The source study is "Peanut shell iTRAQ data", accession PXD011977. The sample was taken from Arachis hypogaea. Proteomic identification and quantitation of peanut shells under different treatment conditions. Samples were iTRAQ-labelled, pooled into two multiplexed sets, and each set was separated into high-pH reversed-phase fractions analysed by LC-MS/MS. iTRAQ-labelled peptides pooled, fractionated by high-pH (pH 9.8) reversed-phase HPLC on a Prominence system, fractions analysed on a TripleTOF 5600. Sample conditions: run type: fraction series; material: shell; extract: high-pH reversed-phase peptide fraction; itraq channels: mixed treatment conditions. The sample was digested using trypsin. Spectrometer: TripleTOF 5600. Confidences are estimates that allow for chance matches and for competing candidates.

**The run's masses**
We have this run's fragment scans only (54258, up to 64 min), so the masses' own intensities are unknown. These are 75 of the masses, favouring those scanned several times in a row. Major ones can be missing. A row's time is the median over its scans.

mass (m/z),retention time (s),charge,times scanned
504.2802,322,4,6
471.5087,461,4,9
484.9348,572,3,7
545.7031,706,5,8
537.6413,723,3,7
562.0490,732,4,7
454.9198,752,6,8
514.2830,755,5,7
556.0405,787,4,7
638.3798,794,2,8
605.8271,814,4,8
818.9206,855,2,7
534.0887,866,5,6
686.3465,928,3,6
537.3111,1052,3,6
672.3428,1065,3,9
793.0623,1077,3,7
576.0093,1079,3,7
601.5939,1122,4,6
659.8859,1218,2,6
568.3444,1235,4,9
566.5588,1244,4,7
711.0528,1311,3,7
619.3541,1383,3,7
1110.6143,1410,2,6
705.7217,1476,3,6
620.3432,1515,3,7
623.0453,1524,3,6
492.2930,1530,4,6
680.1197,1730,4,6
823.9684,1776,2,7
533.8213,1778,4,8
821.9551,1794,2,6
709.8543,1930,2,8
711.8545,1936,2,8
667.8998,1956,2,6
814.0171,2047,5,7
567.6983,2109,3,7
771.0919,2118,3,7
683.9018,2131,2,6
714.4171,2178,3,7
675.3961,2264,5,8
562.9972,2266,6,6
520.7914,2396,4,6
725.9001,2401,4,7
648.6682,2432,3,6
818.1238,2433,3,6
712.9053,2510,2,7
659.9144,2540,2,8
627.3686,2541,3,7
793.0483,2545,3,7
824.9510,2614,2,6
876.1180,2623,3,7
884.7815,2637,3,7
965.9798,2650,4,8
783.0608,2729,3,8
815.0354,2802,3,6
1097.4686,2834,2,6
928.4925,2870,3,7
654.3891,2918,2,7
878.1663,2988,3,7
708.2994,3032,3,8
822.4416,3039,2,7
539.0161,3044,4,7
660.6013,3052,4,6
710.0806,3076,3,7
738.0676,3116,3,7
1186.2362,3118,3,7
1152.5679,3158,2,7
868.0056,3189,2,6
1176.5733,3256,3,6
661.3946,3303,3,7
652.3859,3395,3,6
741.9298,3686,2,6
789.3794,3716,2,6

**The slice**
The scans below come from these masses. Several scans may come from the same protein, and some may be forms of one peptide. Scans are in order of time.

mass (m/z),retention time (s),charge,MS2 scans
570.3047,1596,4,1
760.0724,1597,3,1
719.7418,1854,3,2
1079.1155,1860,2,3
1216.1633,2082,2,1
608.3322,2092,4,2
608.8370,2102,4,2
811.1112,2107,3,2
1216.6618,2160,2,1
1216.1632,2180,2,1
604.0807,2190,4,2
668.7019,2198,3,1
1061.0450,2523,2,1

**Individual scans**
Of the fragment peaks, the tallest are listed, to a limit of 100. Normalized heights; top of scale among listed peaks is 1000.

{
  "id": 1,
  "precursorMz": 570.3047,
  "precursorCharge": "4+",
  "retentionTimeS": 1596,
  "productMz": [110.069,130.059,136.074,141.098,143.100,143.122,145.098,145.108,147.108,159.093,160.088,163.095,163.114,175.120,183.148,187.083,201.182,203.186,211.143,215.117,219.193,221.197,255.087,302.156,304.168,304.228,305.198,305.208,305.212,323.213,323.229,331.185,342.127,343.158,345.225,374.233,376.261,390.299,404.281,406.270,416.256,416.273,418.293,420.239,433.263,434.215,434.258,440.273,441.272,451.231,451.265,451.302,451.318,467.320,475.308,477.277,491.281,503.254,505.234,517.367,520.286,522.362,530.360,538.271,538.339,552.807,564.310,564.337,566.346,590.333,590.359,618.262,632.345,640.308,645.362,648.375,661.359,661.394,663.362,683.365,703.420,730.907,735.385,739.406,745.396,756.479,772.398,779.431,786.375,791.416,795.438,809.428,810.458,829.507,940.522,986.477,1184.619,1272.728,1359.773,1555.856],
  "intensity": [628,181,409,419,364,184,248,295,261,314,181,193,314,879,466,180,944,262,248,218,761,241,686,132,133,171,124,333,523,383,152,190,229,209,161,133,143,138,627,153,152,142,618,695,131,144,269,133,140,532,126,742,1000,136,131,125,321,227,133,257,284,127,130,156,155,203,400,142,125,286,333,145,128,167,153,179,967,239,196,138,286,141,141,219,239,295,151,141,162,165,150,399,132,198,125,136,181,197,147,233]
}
Peptide: (+304.21)-VADINLRGESEEPIFER 99%
Source protein: Leucine-rich repeat-containing N-terminal plant-type domain-containing protein (Ahy_A08g039096, A0A445BV85)
Ions assigned:
175.120: y1
304.168: y2
305.212: intact tag
331.185: y5^2
404.281: b1
451.231: y3
564.310: y4
661.359: y5
703.420: b4
772.398: y6-H2O
809.428: b12^2
1272.728: b9
1359.773: b10

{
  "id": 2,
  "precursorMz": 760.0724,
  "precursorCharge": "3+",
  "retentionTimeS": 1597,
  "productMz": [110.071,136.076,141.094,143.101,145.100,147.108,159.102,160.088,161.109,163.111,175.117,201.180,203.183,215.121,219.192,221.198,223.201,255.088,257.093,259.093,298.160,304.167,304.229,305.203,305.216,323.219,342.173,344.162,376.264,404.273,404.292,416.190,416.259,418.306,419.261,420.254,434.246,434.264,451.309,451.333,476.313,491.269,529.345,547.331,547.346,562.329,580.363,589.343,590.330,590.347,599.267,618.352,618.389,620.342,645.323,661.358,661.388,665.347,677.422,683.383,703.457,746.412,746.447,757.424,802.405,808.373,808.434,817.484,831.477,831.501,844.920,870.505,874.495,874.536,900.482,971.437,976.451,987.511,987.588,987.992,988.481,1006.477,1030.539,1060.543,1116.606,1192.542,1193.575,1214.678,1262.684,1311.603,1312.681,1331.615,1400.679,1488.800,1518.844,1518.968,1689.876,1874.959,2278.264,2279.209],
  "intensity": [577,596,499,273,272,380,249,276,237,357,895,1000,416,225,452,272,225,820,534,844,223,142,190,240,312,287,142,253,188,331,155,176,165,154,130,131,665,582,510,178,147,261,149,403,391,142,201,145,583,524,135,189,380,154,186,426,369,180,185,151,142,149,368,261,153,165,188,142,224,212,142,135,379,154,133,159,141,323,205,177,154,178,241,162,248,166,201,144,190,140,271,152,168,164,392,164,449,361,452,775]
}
The same neutral mass as scan 1, in a different charge state and at about the same time. Recurring here: that scan's y1, y2 and y5.
Peptide: (+304.21)-VADINLRGESEEPIFER 90%
Source protein: Leucine-rich repeat-containing N-terminal plant-type domain-containing protein (Ahy_A08g039096, A0A445BV85)
Ions assigned:
175.117: y1
304.167: y2
590.347: b3
661.358: y5
817.484: b5
844.920: y14^2
988.481: y8-H2O
1006.477: y8
1192.542: y10
1331.615: y11-NH3
1488.800: b11
1874.959: y16

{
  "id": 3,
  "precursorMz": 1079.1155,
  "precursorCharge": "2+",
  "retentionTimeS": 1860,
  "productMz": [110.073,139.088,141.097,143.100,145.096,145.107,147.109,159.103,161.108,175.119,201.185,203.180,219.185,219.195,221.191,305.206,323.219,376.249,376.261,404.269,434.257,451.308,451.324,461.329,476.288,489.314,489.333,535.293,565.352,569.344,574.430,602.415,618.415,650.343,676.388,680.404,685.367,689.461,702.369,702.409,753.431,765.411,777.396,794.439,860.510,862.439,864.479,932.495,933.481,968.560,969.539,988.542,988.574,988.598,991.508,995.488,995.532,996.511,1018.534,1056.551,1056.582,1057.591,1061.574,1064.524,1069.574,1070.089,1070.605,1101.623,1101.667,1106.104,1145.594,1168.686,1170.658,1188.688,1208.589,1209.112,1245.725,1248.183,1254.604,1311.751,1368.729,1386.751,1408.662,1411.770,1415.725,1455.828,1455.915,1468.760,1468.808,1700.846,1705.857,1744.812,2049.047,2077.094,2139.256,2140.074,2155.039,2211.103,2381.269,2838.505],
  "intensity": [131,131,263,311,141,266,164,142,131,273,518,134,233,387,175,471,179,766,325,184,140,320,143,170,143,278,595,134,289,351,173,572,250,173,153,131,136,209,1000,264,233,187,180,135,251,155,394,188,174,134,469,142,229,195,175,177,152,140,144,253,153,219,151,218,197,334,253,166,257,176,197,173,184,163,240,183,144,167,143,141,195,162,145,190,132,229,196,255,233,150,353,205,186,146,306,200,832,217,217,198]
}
Peptide: (+304.21)-ALLSGNQISGPIPESLTR 99%
Source protein: Leucine-rich repeat-containing N-terminal plant-type domain-containing protein (Ahy_A08g039096, A0A445BV85)
Ions assigned:
175.119: y1
376.249: b1
476.288: y4
489.333: b2
574.430: a3
602.415: b3
689.461: b4
702.369: y6
860.510: b6
969.539: y9
988.574: b7
1056.582: y10
1070.089: precursor-H2O^2
1070.605: precursor-NH3^2
1101.667: b8
1170.658: b9-H2O
1188.688: b9
1245.725: b10
1411.770: y13
1455.828: b12
1468.760: y14

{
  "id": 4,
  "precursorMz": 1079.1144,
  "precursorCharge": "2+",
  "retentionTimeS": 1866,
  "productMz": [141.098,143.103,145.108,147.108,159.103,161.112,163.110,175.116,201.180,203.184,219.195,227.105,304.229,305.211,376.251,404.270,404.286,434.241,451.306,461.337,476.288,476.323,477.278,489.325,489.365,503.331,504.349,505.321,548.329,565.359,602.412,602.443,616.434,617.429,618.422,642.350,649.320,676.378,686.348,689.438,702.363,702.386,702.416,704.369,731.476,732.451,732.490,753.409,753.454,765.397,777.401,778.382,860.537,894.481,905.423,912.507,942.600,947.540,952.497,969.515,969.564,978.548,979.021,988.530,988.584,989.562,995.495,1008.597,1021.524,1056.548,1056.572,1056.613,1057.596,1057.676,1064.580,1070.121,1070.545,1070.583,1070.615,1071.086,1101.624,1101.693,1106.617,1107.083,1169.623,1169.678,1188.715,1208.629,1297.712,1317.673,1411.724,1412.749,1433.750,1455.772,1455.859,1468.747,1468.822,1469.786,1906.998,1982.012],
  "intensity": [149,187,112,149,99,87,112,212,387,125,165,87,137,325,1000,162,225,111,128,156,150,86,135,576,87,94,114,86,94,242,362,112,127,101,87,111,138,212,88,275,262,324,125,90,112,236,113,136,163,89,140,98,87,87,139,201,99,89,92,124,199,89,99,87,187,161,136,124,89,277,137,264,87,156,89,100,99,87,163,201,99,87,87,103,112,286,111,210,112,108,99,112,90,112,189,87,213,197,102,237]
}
Same precursor as scan 3 and at about the same time. The peaks in common include that scan's b2, b3, b7, b12, y1, y4, y10 and y14.
Peptide: (+304.21)-ALLSGNQISGPIPESLTR 99%
Source protein: Leucine-rich repeat-containing N-terminal plant-type domain-containing protein (Ahy_A08g039096, A0A445BV85)
Ions assigned:
175.116: y1
305.211: intact tag
376.251: b1
461.337: a2
476.288: y4
489.325: b2
602.412: b3
689.438: b4
702.386: y6
912.507: y8
952.497: y9-NH3
988.584: b7
1056.572: y10
1070.121: precursor-H2O^2
1070.615: precursor-NH3^2
1297.712: y12
1455.859: b12
1468.747: y14

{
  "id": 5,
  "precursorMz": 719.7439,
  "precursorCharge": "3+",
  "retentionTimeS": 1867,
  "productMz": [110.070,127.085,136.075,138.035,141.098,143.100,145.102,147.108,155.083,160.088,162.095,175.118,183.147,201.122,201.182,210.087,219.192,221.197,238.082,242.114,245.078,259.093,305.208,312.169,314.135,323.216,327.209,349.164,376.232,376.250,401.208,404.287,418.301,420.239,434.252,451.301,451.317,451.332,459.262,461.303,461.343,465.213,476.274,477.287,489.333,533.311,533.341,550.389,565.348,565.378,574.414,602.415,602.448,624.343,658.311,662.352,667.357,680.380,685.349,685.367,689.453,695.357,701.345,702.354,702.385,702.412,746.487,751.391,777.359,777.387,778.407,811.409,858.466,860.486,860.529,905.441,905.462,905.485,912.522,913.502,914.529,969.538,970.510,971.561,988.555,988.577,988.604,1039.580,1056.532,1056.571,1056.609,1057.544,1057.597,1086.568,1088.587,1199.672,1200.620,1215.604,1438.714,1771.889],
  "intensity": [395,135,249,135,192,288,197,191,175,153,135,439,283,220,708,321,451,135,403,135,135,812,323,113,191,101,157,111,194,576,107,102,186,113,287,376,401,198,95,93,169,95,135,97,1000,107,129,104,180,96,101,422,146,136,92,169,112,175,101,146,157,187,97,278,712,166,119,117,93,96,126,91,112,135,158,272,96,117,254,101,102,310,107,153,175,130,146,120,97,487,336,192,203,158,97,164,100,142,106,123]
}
Same neutral mass as scan 4, at another charge and at about the same time. Shared peaks include scan 4's b2, b3, b4, b7, y1, y6, y8 and y10.
Peptide: (+304.21)-ALLSGNQISGPIPESLTR 99%
Source protein: Leucine-rich repeat-containing N-terminal plant-type domain-containing protein (Ahy_A08g039096, A0A445BV85)
Ions assigned:
175.118: y1
242.114: int(SGP)
314.135: int(PES)
376.250: b1
459.262: y4-NH3
461.343: a2
476.274: y4
489.333: b2
574.414: a3
602.415: b3
685.349: y6-NH3
689.453: b4
702.385: y6
778.407: y15^2
860.529: b6
912.522: y8
969.538: y9
971.561: b7-NH3
988.577: b7
1056.571: y10

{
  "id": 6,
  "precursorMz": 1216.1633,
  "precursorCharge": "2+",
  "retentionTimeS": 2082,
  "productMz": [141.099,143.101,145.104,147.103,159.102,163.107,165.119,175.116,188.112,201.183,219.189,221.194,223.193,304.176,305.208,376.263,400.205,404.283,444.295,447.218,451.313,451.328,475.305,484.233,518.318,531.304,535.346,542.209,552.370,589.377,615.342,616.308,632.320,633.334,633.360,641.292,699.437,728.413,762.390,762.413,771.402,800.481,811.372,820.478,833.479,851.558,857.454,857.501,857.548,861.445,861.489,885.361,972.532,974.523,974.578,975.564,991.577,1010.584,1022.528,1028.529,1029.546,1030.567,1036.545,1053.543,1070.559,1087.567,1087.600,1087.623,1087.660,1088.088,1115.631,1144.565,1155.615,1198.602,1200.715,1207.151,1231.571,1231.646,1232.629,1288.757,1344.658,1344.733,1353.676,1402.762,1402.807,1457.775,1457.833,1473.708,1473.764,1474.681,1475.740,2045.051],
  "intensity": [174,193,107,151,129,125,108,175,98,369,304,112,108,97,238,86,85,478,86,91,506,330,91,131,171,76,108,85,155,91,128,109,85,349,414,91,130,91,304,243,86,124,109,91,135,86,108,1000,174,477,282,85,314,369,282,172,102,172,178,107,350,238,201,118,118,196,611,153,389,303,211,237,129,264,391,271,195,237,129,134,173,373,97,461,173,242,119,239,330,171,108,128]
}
Peptide: (+304.21)-VNDEVLLLSDGN(+0.98)GTFTK(+304.21) 99%
Source protein: Glutaredoxin-dependent peroxiredoxin (Ahy_B03g062420, A0A444ZU75)
Ions assigned:
404.283: b1
451.313: y1
518.318: b2
535.346: y2-NH3
552.370: y2
615.342: b3-H2O
616.308: y9^2
633.360: b3
699.437: y3
762.390: b4
800.481: y4
857.501: y5
861.445: b5
972.532: y6
1029.546: y7
1087.623: b7
1144.565: y8
1200.715: b8
1207.151: precursor-H2O^2
1402.762: b10
1457.775: y11

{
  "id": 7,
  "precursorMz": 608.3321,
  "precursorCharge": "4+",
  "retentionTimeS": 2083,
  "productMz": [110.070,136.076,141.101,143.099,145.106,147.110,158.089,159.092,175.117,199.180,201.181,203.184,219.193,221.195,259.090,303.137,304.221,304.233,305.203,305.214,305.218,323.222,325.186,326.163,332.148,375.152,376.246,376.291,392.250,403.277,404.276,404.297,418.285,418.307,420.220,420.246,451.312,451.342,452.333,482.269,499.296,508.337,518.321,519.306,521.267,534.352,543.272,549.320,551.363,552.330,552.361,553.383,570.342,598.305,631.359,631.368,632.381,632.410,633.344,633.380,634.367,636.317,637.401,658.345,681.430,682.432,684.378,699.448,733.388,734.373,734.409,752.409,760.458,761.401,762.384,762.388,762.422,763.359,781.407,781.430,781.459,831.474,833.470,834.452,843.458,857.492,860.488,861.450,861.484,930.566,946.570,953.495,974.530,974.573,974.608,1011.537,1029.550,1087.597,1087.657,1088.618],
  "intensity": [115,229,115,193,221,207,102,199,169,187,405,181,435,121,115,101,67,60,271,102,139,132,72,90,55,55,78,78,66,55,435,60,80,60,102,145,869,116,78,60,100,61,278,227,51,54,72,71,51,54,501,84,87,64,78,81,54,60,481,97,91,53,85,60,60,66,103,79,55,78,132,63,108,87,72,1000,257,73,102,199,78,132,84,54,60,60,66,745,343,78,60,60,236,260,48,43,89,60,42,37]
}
Relative to scan 6, this peptide measures about 1.01 Da lighter. The peaks in common include scan 6's b1, b2, b4, b5, y1, y2 and y5.
Peptide: (+304.21)-VNDEVLLLSDGNGTFTK(+304.21) 90%
Source protein: Glutaredoxin-dependent peroxiredoxin (Ahy_B03g062420, A0A444ZU75)
Ions assigned:
404.276: b1
420.246: y5-H2O^2
451.312: y1
518.321: b2
534.352: y2-H2O
552.361: y2
633.344: b3
762.388: b4
857.492: y5
861.450: b5
974.530: b6
1011.537: y7-NH3
1087.597: b7

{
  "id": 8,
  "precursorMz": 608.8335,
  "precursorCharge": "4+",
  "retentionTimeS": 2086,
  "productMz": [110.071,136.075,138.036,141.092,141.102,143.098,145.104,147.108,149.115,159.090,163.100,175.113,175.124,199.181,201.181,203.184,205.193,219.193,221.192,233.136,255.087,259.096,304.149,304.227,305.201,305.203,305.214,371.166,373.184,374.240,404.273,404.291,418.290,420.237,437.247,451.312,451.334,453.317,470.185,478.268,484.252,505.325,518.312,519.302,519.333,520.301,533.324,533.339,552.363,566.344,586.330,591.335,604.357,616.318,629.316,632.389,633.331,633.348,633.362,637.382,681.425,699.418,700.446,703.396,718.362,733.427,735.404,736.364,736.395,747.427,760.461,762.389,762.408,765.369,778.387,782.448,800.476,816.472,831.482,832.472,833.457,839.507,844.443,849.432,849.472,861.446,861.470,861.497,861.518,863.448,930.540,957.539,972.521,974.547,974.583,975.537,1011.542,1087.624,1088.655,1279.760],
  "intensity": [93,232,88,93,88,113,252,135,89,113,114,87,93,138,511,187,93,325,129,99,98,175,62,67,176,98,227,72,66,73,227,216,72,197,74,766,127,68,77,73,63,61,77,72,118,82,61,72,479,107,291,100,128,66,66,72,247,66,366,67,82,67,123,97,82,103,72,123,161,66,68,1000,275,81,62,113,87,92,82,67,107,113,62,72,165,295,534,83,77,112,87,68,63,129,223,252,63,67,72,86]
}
Peptide: (+304.21)-VNDEVLLLSDGN(+0.98)GTFTK(+304.21) via the M+1 peak 90%
Source protein: Glutaredoxin-dependent peroxiredoxin (Ahy_B03g062420, A0A444ZU75)
Ions assigned:
404.273: b1
451.312: y1
518.312: b2
552.363: y2
616.318: y9^2
633.348: b3
681.425: y3-H2O
699.418: y3
762.389: b4
800.476: y4
833.457: a5
839.507: y5-H2O
844.443: b5-NH3
861.470: b5
972.521: y6
974.547: b6
1011.542: y7-H2O
1087.624: b7

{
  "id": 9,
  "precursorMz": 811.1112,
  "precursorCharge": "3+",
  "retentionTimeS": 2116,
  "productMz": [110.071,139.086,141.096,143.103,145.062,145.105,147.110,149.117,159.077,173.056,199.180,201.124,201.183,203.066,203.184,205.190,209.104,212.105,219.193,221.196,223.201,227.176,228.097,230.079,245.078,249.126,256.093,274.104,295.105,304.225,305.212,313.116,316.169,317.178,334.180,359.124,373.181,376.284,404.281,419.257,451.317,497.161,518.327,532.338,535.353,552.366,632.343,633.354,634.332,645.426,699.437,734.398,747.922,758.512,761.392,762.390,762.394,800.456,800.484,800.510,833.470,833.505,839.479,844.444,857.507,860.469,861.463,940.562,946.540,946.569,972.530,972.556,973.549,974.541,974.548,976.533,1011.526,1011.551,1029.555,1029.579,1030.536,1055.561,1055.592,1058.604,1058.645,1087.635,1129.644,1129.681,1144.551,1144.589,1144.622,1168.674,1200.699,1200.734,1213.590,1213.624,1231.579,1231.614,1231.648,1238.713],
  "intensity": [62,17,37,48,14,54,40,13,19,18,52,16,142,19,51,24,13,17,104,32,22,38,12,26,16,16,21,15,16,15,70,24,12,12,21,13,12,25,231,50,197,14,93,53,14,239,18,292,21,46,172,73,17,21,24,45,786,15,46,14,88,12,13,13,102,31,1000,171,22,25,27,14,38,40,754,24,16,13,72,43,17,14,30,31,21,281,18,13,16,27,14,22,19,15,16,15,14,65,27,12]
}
Same neutral mass as scan 6, in a different charge state. Shared peaks include that scan's y1, y2, y3, y4, y5, y6, y7 and y8.
Peptide: (+304.21)-VNDEVLLLSDGN(+0.98)GTFTK(+304.21) 99%
Source protein: Glutaredoxin-dependent peroxiredoxin (Ahy_B03g062420, A0A444ZU75)
Ions assigned:
145.062: int(DG-CO)
159.077: int(GT)
173.056: int(DG)
199.180: int(LL-CO)
201.124: int(LS)
203.066: int(SD)
227.176: int(LL)
230.079: int(ND)
245.078: int(DE)
249.126: int(TF)
256.093: int(N(+0.98)GT-H2O)
274.104: int(N(+0.98)GT)
305.212: intact tag
376.284: a1
404.281: b1
451.317: y1
518.327: b2
552.366: y2
633.354: b3
699.437: y3
734.398: a4
762.394: b4
800.484: y4
833.470: a5
844.444: b5-NH3
857.507: y5
861.463: b5
972.530: y6
974.548: b6
1011.551: y7-H2O
1029.555: y7
1087.635: b7
1144.589: y8
1213.590: y9-H2O
1231.614: y9

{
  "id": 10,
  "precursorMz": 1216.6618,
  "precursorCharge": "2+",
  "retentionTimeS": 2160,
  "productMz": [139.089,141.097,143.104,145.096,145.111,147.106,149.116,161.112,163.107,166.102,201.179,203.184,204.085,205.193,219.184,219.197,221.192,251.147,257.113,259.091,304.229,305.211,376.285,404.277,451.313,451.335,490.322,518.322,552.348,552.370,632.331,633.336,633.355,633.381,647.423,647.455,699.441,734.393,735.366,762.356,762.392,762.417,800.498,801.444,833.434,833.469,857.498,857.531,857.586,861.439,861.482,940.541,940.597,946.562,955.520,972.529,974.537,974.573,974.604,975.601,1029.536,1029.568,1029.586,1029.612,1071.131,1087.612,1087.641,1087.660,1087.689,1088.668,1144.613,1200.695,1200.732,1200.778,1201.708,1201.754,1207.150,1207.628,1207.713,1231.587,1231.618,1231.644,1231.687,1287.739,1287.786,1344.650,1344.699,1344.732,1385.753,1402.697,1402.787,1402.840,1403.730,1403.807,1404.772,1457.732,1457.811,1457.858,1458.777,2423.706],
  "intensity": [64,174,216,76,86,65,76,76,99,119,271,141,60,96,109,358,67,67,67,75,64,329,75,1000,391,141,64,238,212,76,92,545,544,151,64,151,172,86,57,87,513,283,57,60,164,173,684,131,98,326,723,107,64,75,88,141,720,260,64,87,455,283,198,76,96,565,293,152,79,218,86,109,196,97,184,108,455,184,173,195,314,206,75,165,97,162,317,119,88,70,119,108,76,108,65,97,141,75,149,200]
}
Peptide: (+304.21)-VNDEVLLLSDGN(+0.98)GTFTK(+304.21) via the M+1 peak 90%
Source protein: Glutaredoxin-dependent peroxiredoxin (Ahy_B03g062420, A0A444ZU75)
Ions assigned:
305.211: intact tag
376.285: a1
404.277: b1
451.313: y1
490.322: a2
518.322: b2
552.370: y2
633.355: b3
699.441: y3
734.393: a4
762.392: b4
857.498: y5
955.520: y6-NH3
972.529: y6
974.537: b6
1029.536: y7
1087.641: b7
1200.732: b8
1207.150: precursor-H2O^2
1207.628: precursor-NH3^2
1231.618: y9
1287.739: b9
1344.699: y10
1385.753: b10-NH3
1402.787: b10

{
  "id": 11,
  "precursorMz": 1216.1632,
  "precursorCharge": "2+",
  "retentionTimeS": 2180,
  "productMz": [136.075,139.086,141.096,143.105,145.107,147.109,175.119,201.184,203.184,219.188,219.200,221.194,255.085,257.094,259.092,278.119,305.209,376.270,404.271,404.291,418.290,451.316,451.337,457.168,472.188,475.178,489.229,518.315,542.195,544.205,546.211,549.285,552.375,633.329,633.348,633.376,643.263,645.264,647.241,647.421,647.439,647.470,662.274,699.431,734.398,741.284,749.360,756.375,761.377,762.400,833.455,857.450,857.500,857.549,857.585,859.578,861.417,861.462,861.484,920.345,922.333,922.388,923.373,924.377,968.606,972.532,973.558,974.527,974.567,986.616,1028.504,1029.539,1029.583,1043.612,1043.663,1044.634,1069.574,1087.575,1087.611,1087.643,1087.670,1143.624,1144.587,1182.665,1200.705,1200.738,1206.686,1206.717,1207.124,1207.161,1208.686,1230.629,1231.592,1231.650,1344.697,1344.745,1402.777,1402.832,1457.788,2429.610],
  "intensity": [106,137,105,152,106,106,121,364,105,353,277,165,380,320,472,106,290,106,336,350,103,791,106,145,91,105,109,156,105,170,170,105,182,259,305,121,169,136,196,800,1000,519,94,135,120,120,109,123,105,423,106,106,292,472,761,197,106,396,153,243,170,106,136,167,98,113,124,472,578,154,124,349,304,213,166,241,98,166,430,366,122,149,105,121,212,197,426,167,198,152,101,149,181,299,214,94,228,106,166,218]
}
The same neutral mass as scan 9, at another charge. Recurring here: scan 9's y1, y2, y3, y5, y6, y7, y8 and y9.
Peptide: (+304.21)-VNDEVLLLSDGN(+0.98)GTFTK(+304.21) 98%
Source protein: Glutaredoxin-dependent peroxiredoxin (Ahy_B03g062420, A0A444ZU75)
Ions assigned:
305.209: intact tag
451.316: y1
518.315: b2
552.375: y2
633.348: b3
699.431: y3
734.398: a4
762.400: b4
857.500: y5
861.462: b5
972.532: y6
974.527: b6
1029.539: y7
1087.643: b7
1144.587: y8
1200.705: b8
1207.161: precursor-H2O^2
1231.592: y9
1344.697: y10
1402.777: b10
1457.788: y11

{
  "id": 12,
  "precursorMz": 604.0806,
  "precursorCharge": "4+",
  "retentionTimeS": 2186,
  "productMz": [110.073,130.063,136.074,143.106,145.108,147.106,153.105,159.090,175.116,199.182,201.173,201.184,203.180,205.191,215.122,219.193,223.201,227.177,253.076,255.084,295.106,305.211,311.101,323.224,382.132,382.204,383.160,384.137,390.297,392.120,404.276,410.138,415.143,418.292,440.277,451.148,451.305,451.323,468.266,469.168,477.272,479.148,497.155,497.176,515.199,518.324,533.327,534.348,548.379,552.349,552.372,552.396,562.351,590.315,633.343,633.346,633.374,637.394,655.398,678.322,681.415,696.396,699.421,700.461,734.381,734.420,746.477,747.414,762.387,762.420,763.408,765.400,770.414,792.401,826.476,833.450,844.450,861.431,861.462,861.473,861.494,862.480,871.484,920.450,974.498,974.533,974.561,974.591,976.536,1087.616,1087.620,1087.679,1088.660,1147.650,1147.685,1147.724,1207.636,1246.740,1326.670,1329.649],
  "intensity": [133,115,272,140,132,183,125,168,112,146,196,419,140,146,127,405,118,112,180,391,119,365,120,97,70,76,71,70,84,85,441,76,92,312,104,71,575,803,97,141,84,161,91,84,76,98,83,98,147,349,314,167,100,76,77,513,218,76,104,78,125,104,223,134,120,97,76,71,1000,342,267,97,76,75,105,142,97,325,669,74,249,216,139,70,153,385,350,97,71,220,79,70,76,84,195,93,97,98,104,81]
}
Compared with scan 7, the neutral mass is about 17.01 Da lighter. Shared peaks include scan 7's b2, b3, b4, b5, b6, b7, y1 and y2.
Peptide: (+304.21)-VNDEVLLLSDGN(-17.03)GTFTK(+304.21) 65%; alternatively something unlisted 35%
Source protein: Glutaredoxin-dependent peroxiredoxin (Ahy_B03g062420, A0A444ZU75), if the peptide is right
Ions assigned:
305.211: intact tag
404.276: b1
451.323: y1
518.324: b2
534.348: y2-H2O
552.372: y2
633.346: b3
681.415: y3-H2O
699.421: y3
762.387: b4
826.476: y13^2
844.450: b5-NH3
861.462: b5
974.533: b6
1087.620: b7
1326.670: y10

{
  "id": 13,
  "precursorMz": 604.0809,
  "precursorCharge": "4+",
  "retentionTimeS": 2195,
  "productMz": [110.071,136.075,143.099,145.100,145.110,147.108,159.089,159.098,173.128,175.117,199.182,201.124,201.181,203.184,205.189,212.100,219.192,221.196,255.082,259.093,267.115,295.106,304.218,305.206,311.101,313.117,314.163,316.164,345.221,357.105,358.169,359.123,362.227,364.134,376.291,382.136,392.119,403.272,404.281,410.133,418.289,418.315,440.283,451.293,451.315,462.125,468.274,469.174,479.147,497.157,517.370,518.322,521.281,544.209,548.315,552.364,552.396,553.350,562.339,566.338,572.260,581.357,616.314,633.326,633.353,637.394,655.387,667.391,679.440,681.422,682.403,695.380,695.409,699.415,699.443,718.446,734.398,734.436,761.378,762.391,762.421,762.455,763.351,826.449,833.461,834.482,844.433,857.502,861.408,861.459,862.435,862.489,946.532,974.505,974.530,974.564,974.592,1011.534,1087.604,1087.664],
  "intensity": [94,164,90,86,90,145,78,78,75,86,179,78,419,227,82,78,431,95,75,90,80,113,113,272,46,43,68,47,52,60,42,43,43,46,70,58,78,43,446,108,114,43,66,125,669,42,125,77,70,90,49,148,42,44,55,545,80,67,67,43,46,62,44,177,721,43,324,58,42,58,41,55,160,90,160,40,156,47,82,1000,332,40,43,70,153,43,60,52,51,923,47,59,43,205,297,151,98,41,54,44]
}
Compared with scan 7, the neutral mass is about 17.00 Da lighter. The peaks in common include scan 7's b2, b3, b4, b5, b6, y1, y2 and y5.
Peptide: (+304.21)-VNDEVLLLSDGN(-17.03)GTFTK(+304.21) 70%; alternatively something unlisted 30%
Source protein: Glutaredoxin-dependent peroxiredoxin (Ahy_B03g062420, A0A444ZU75), if the peptide is right
Ions assigned:
357.105: int(SDGN(-17.03))
376.291: a1
404.281: b1
451.315: y1
518.322: b2
552.364: y2
616.314: b3-NH3
633.353: b3
681.422: y3-H2O
682.403: y3-NH3
699.443: y3
734.398: a4
762.391: b4
826.449: y13^2
833.461: a5
844.433: b5-NH3
857.502: y5
861.459: b5
974.530: b6
1011.534: y7

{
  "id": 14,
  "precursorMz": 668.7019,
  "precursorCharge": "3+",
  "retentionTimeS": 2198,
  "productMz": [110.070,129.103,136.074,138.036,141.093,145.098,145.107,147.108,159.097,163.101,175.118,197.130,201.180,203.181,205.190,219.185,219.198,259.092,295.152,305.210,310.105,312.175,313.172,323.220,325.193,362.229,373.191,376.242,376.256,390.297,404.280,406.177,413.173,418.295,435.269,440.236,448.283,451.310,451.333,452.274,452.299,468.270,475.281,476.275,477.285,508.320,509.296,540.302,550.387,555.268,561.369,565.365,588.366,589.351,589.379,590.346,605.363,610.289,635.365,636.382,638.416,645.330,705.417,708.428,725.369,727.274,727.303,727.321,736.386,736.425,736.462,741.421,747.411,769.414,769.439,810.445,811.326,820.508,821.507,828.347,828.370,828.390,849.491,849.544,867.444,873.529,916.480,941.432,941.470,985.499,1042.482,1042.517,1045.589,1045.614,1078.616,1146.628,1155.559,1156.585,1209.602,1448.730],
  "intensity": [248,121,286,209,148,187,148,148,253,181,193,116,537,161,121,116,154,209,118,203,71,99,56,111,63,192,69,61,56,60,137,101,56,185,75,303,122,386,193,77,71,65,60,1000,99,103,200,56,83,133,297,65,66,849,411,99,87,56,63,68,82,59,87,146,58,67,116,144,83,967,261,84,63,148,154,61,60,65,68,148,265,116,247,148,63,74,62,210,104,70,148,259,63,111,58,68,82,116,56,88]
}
Peptide: (+304.21)-GNIFILTLTGDDQHR 99%
Source protein: Delta(3)-Delta(2)-enoyl-CoA isomerase (Ahy_A04g017195, A0A445DA95)
Ions assigned:
110.070: imm H
175.118: y1
295.152: y2-NH3
305.210: intact tag
312.175: y2
362.229: b1
406.177: y7-NH3^2
440.236: y3
448.283: a2
476.275: b2
555.268: y4
561.369: a3
589.351: b3
708.428: a4
727.303: y6
736.425: b4
811.326: y7-NH3
821.507: a5
828.370: y7
849.491: b5
941.432: y8
1042.482: y9
1045.614: b7-H2O
1155.559: y10

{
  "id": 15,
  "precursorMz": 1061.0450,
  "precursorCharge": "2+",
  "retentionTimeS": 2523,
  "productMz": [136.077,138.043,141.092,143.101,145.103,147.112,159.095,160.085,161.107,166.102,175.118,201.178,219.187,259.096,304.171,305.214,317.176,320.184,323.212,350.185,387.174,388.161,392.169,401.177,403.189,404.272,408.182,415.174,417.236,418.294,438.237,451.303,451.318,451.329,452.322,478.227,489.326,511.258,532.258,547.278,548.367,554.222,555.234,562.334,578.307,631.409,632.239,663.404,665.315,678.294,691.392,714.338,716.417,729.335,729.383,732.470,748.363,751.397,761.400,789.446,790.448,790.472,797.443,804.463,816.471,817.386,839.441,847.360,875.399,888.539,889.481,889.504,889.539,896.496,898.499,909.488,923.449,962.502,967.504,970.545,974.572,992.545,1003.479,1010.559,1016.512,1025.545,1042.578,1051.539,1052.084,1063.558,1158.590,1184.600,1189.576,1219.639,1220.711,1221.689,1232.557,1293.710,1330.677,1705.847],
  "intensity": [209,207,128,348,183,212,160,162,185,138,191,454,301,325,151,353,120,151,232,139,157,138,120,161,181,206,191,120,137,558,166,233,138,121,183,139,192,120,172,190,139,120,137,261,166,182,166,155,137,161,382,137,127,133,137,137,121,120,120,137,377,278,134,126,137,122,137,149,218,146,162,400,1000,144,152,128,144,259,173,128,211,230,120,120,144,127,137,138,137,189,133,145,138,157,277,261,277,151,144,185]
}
Peptide: no peptide assigned

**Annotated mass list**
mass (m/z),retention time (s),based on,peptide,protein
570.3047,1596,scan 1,(+304.21)-VADINLRGESEEPIFER,Leucine-rich repeat-containing N-terminal plant-type domain-containing protein (A0A445BV85)
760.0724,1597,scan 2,(+304.21)-VADINLRGESEEPIFER,Leucine-rich repeat-containing N-terminal plant-type domain-containing protein (A0A445BV85)
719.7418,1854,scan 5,(+304.21)-ALLSGNQISGPIPESLTR,Leucine-rich repeat-containing N-terminal plant-type domain-containing protein (A0A445BV85)
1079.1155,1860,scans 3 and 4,(+304.21)-ALLSGNQISGPIPESLTR,Leucine-rich repeat-containing N-terminal plant-type domain-containing protein (A0A445BV85)
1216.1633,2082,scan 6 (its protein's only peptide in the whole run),(+304.21)-VNDEVLLLSDGN(+0.98)GTFTK(+304.21),Glutaredoxin-dependent peroxiredoxin (A0A444ZU75) (rests on one peptide)
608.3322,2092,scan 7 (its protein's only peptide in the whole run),(+304.21)-VNDEVLLLSDGNGTFTK(+304.21),Glutaredoxin-dependent peroxiredoxin (A0A444ZU75) (rests on one peptide)
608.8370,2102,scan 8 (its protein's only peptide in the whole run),(+304.21)-VNDEVLLLSDGN(+0.98)GTFTK(+304.21) via the M+1 peak,Glutaredoxin-dependent peroxiredoxin (A0A444ZU75) (rests on one peptide)
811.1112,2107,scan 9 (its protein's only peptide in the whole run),(+304.21)-VNDEVLLLSDGN(+0.98)GTFTK(+304.21),Glutaredoxin-dependent peroxiredoxin (A0A444ZU75) (rests on one peptide)
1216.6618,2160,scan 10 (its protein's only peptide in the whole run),(+304.21)-VNDEVLLLSDGN(+0.98)GTFTK(+304.21) via the M+1 peak,Glutaredoxin-dependent peroxiredoxin (A0A444ZU75) (rests on one peptide)
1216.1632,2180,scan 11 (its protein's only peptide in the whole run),(+304.21)-VNDEVLLLSDGN(+0.98)GTFTK(+304.21),Glutaredoxin-dependent peroxiredoxin (A0A444ZU75) (rests on one peptide)
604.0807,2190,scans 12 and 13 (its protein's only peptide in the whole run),(+304.21)-VNDEVLLLSDGN(-17.03)GTFTK(+304.21) (uncertain),"Glutaredoxin-dependent peroxiredoxin (A0A444ZU75), if the peptide is right (rests on one peptide)"
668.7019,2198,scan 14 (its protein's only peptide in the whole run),(+304.21)-GNIFILTLTGDDQHR,Delta(3)-Delta(2)-enoyl-CoA isomerase (A0A445DA95) (rests on one peptide)
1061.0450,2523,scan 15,unlabelled,-

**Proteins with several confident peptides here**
- Scans 1, 2, 3, 4 and 5: 2 peptides of Leucine-rich repeat-containing N-terminal plant-type domain-containing protein (Ahy_A08g039096, A0A445BV85). These scans cover residues 78-94 and 215-232 of its 374 residues.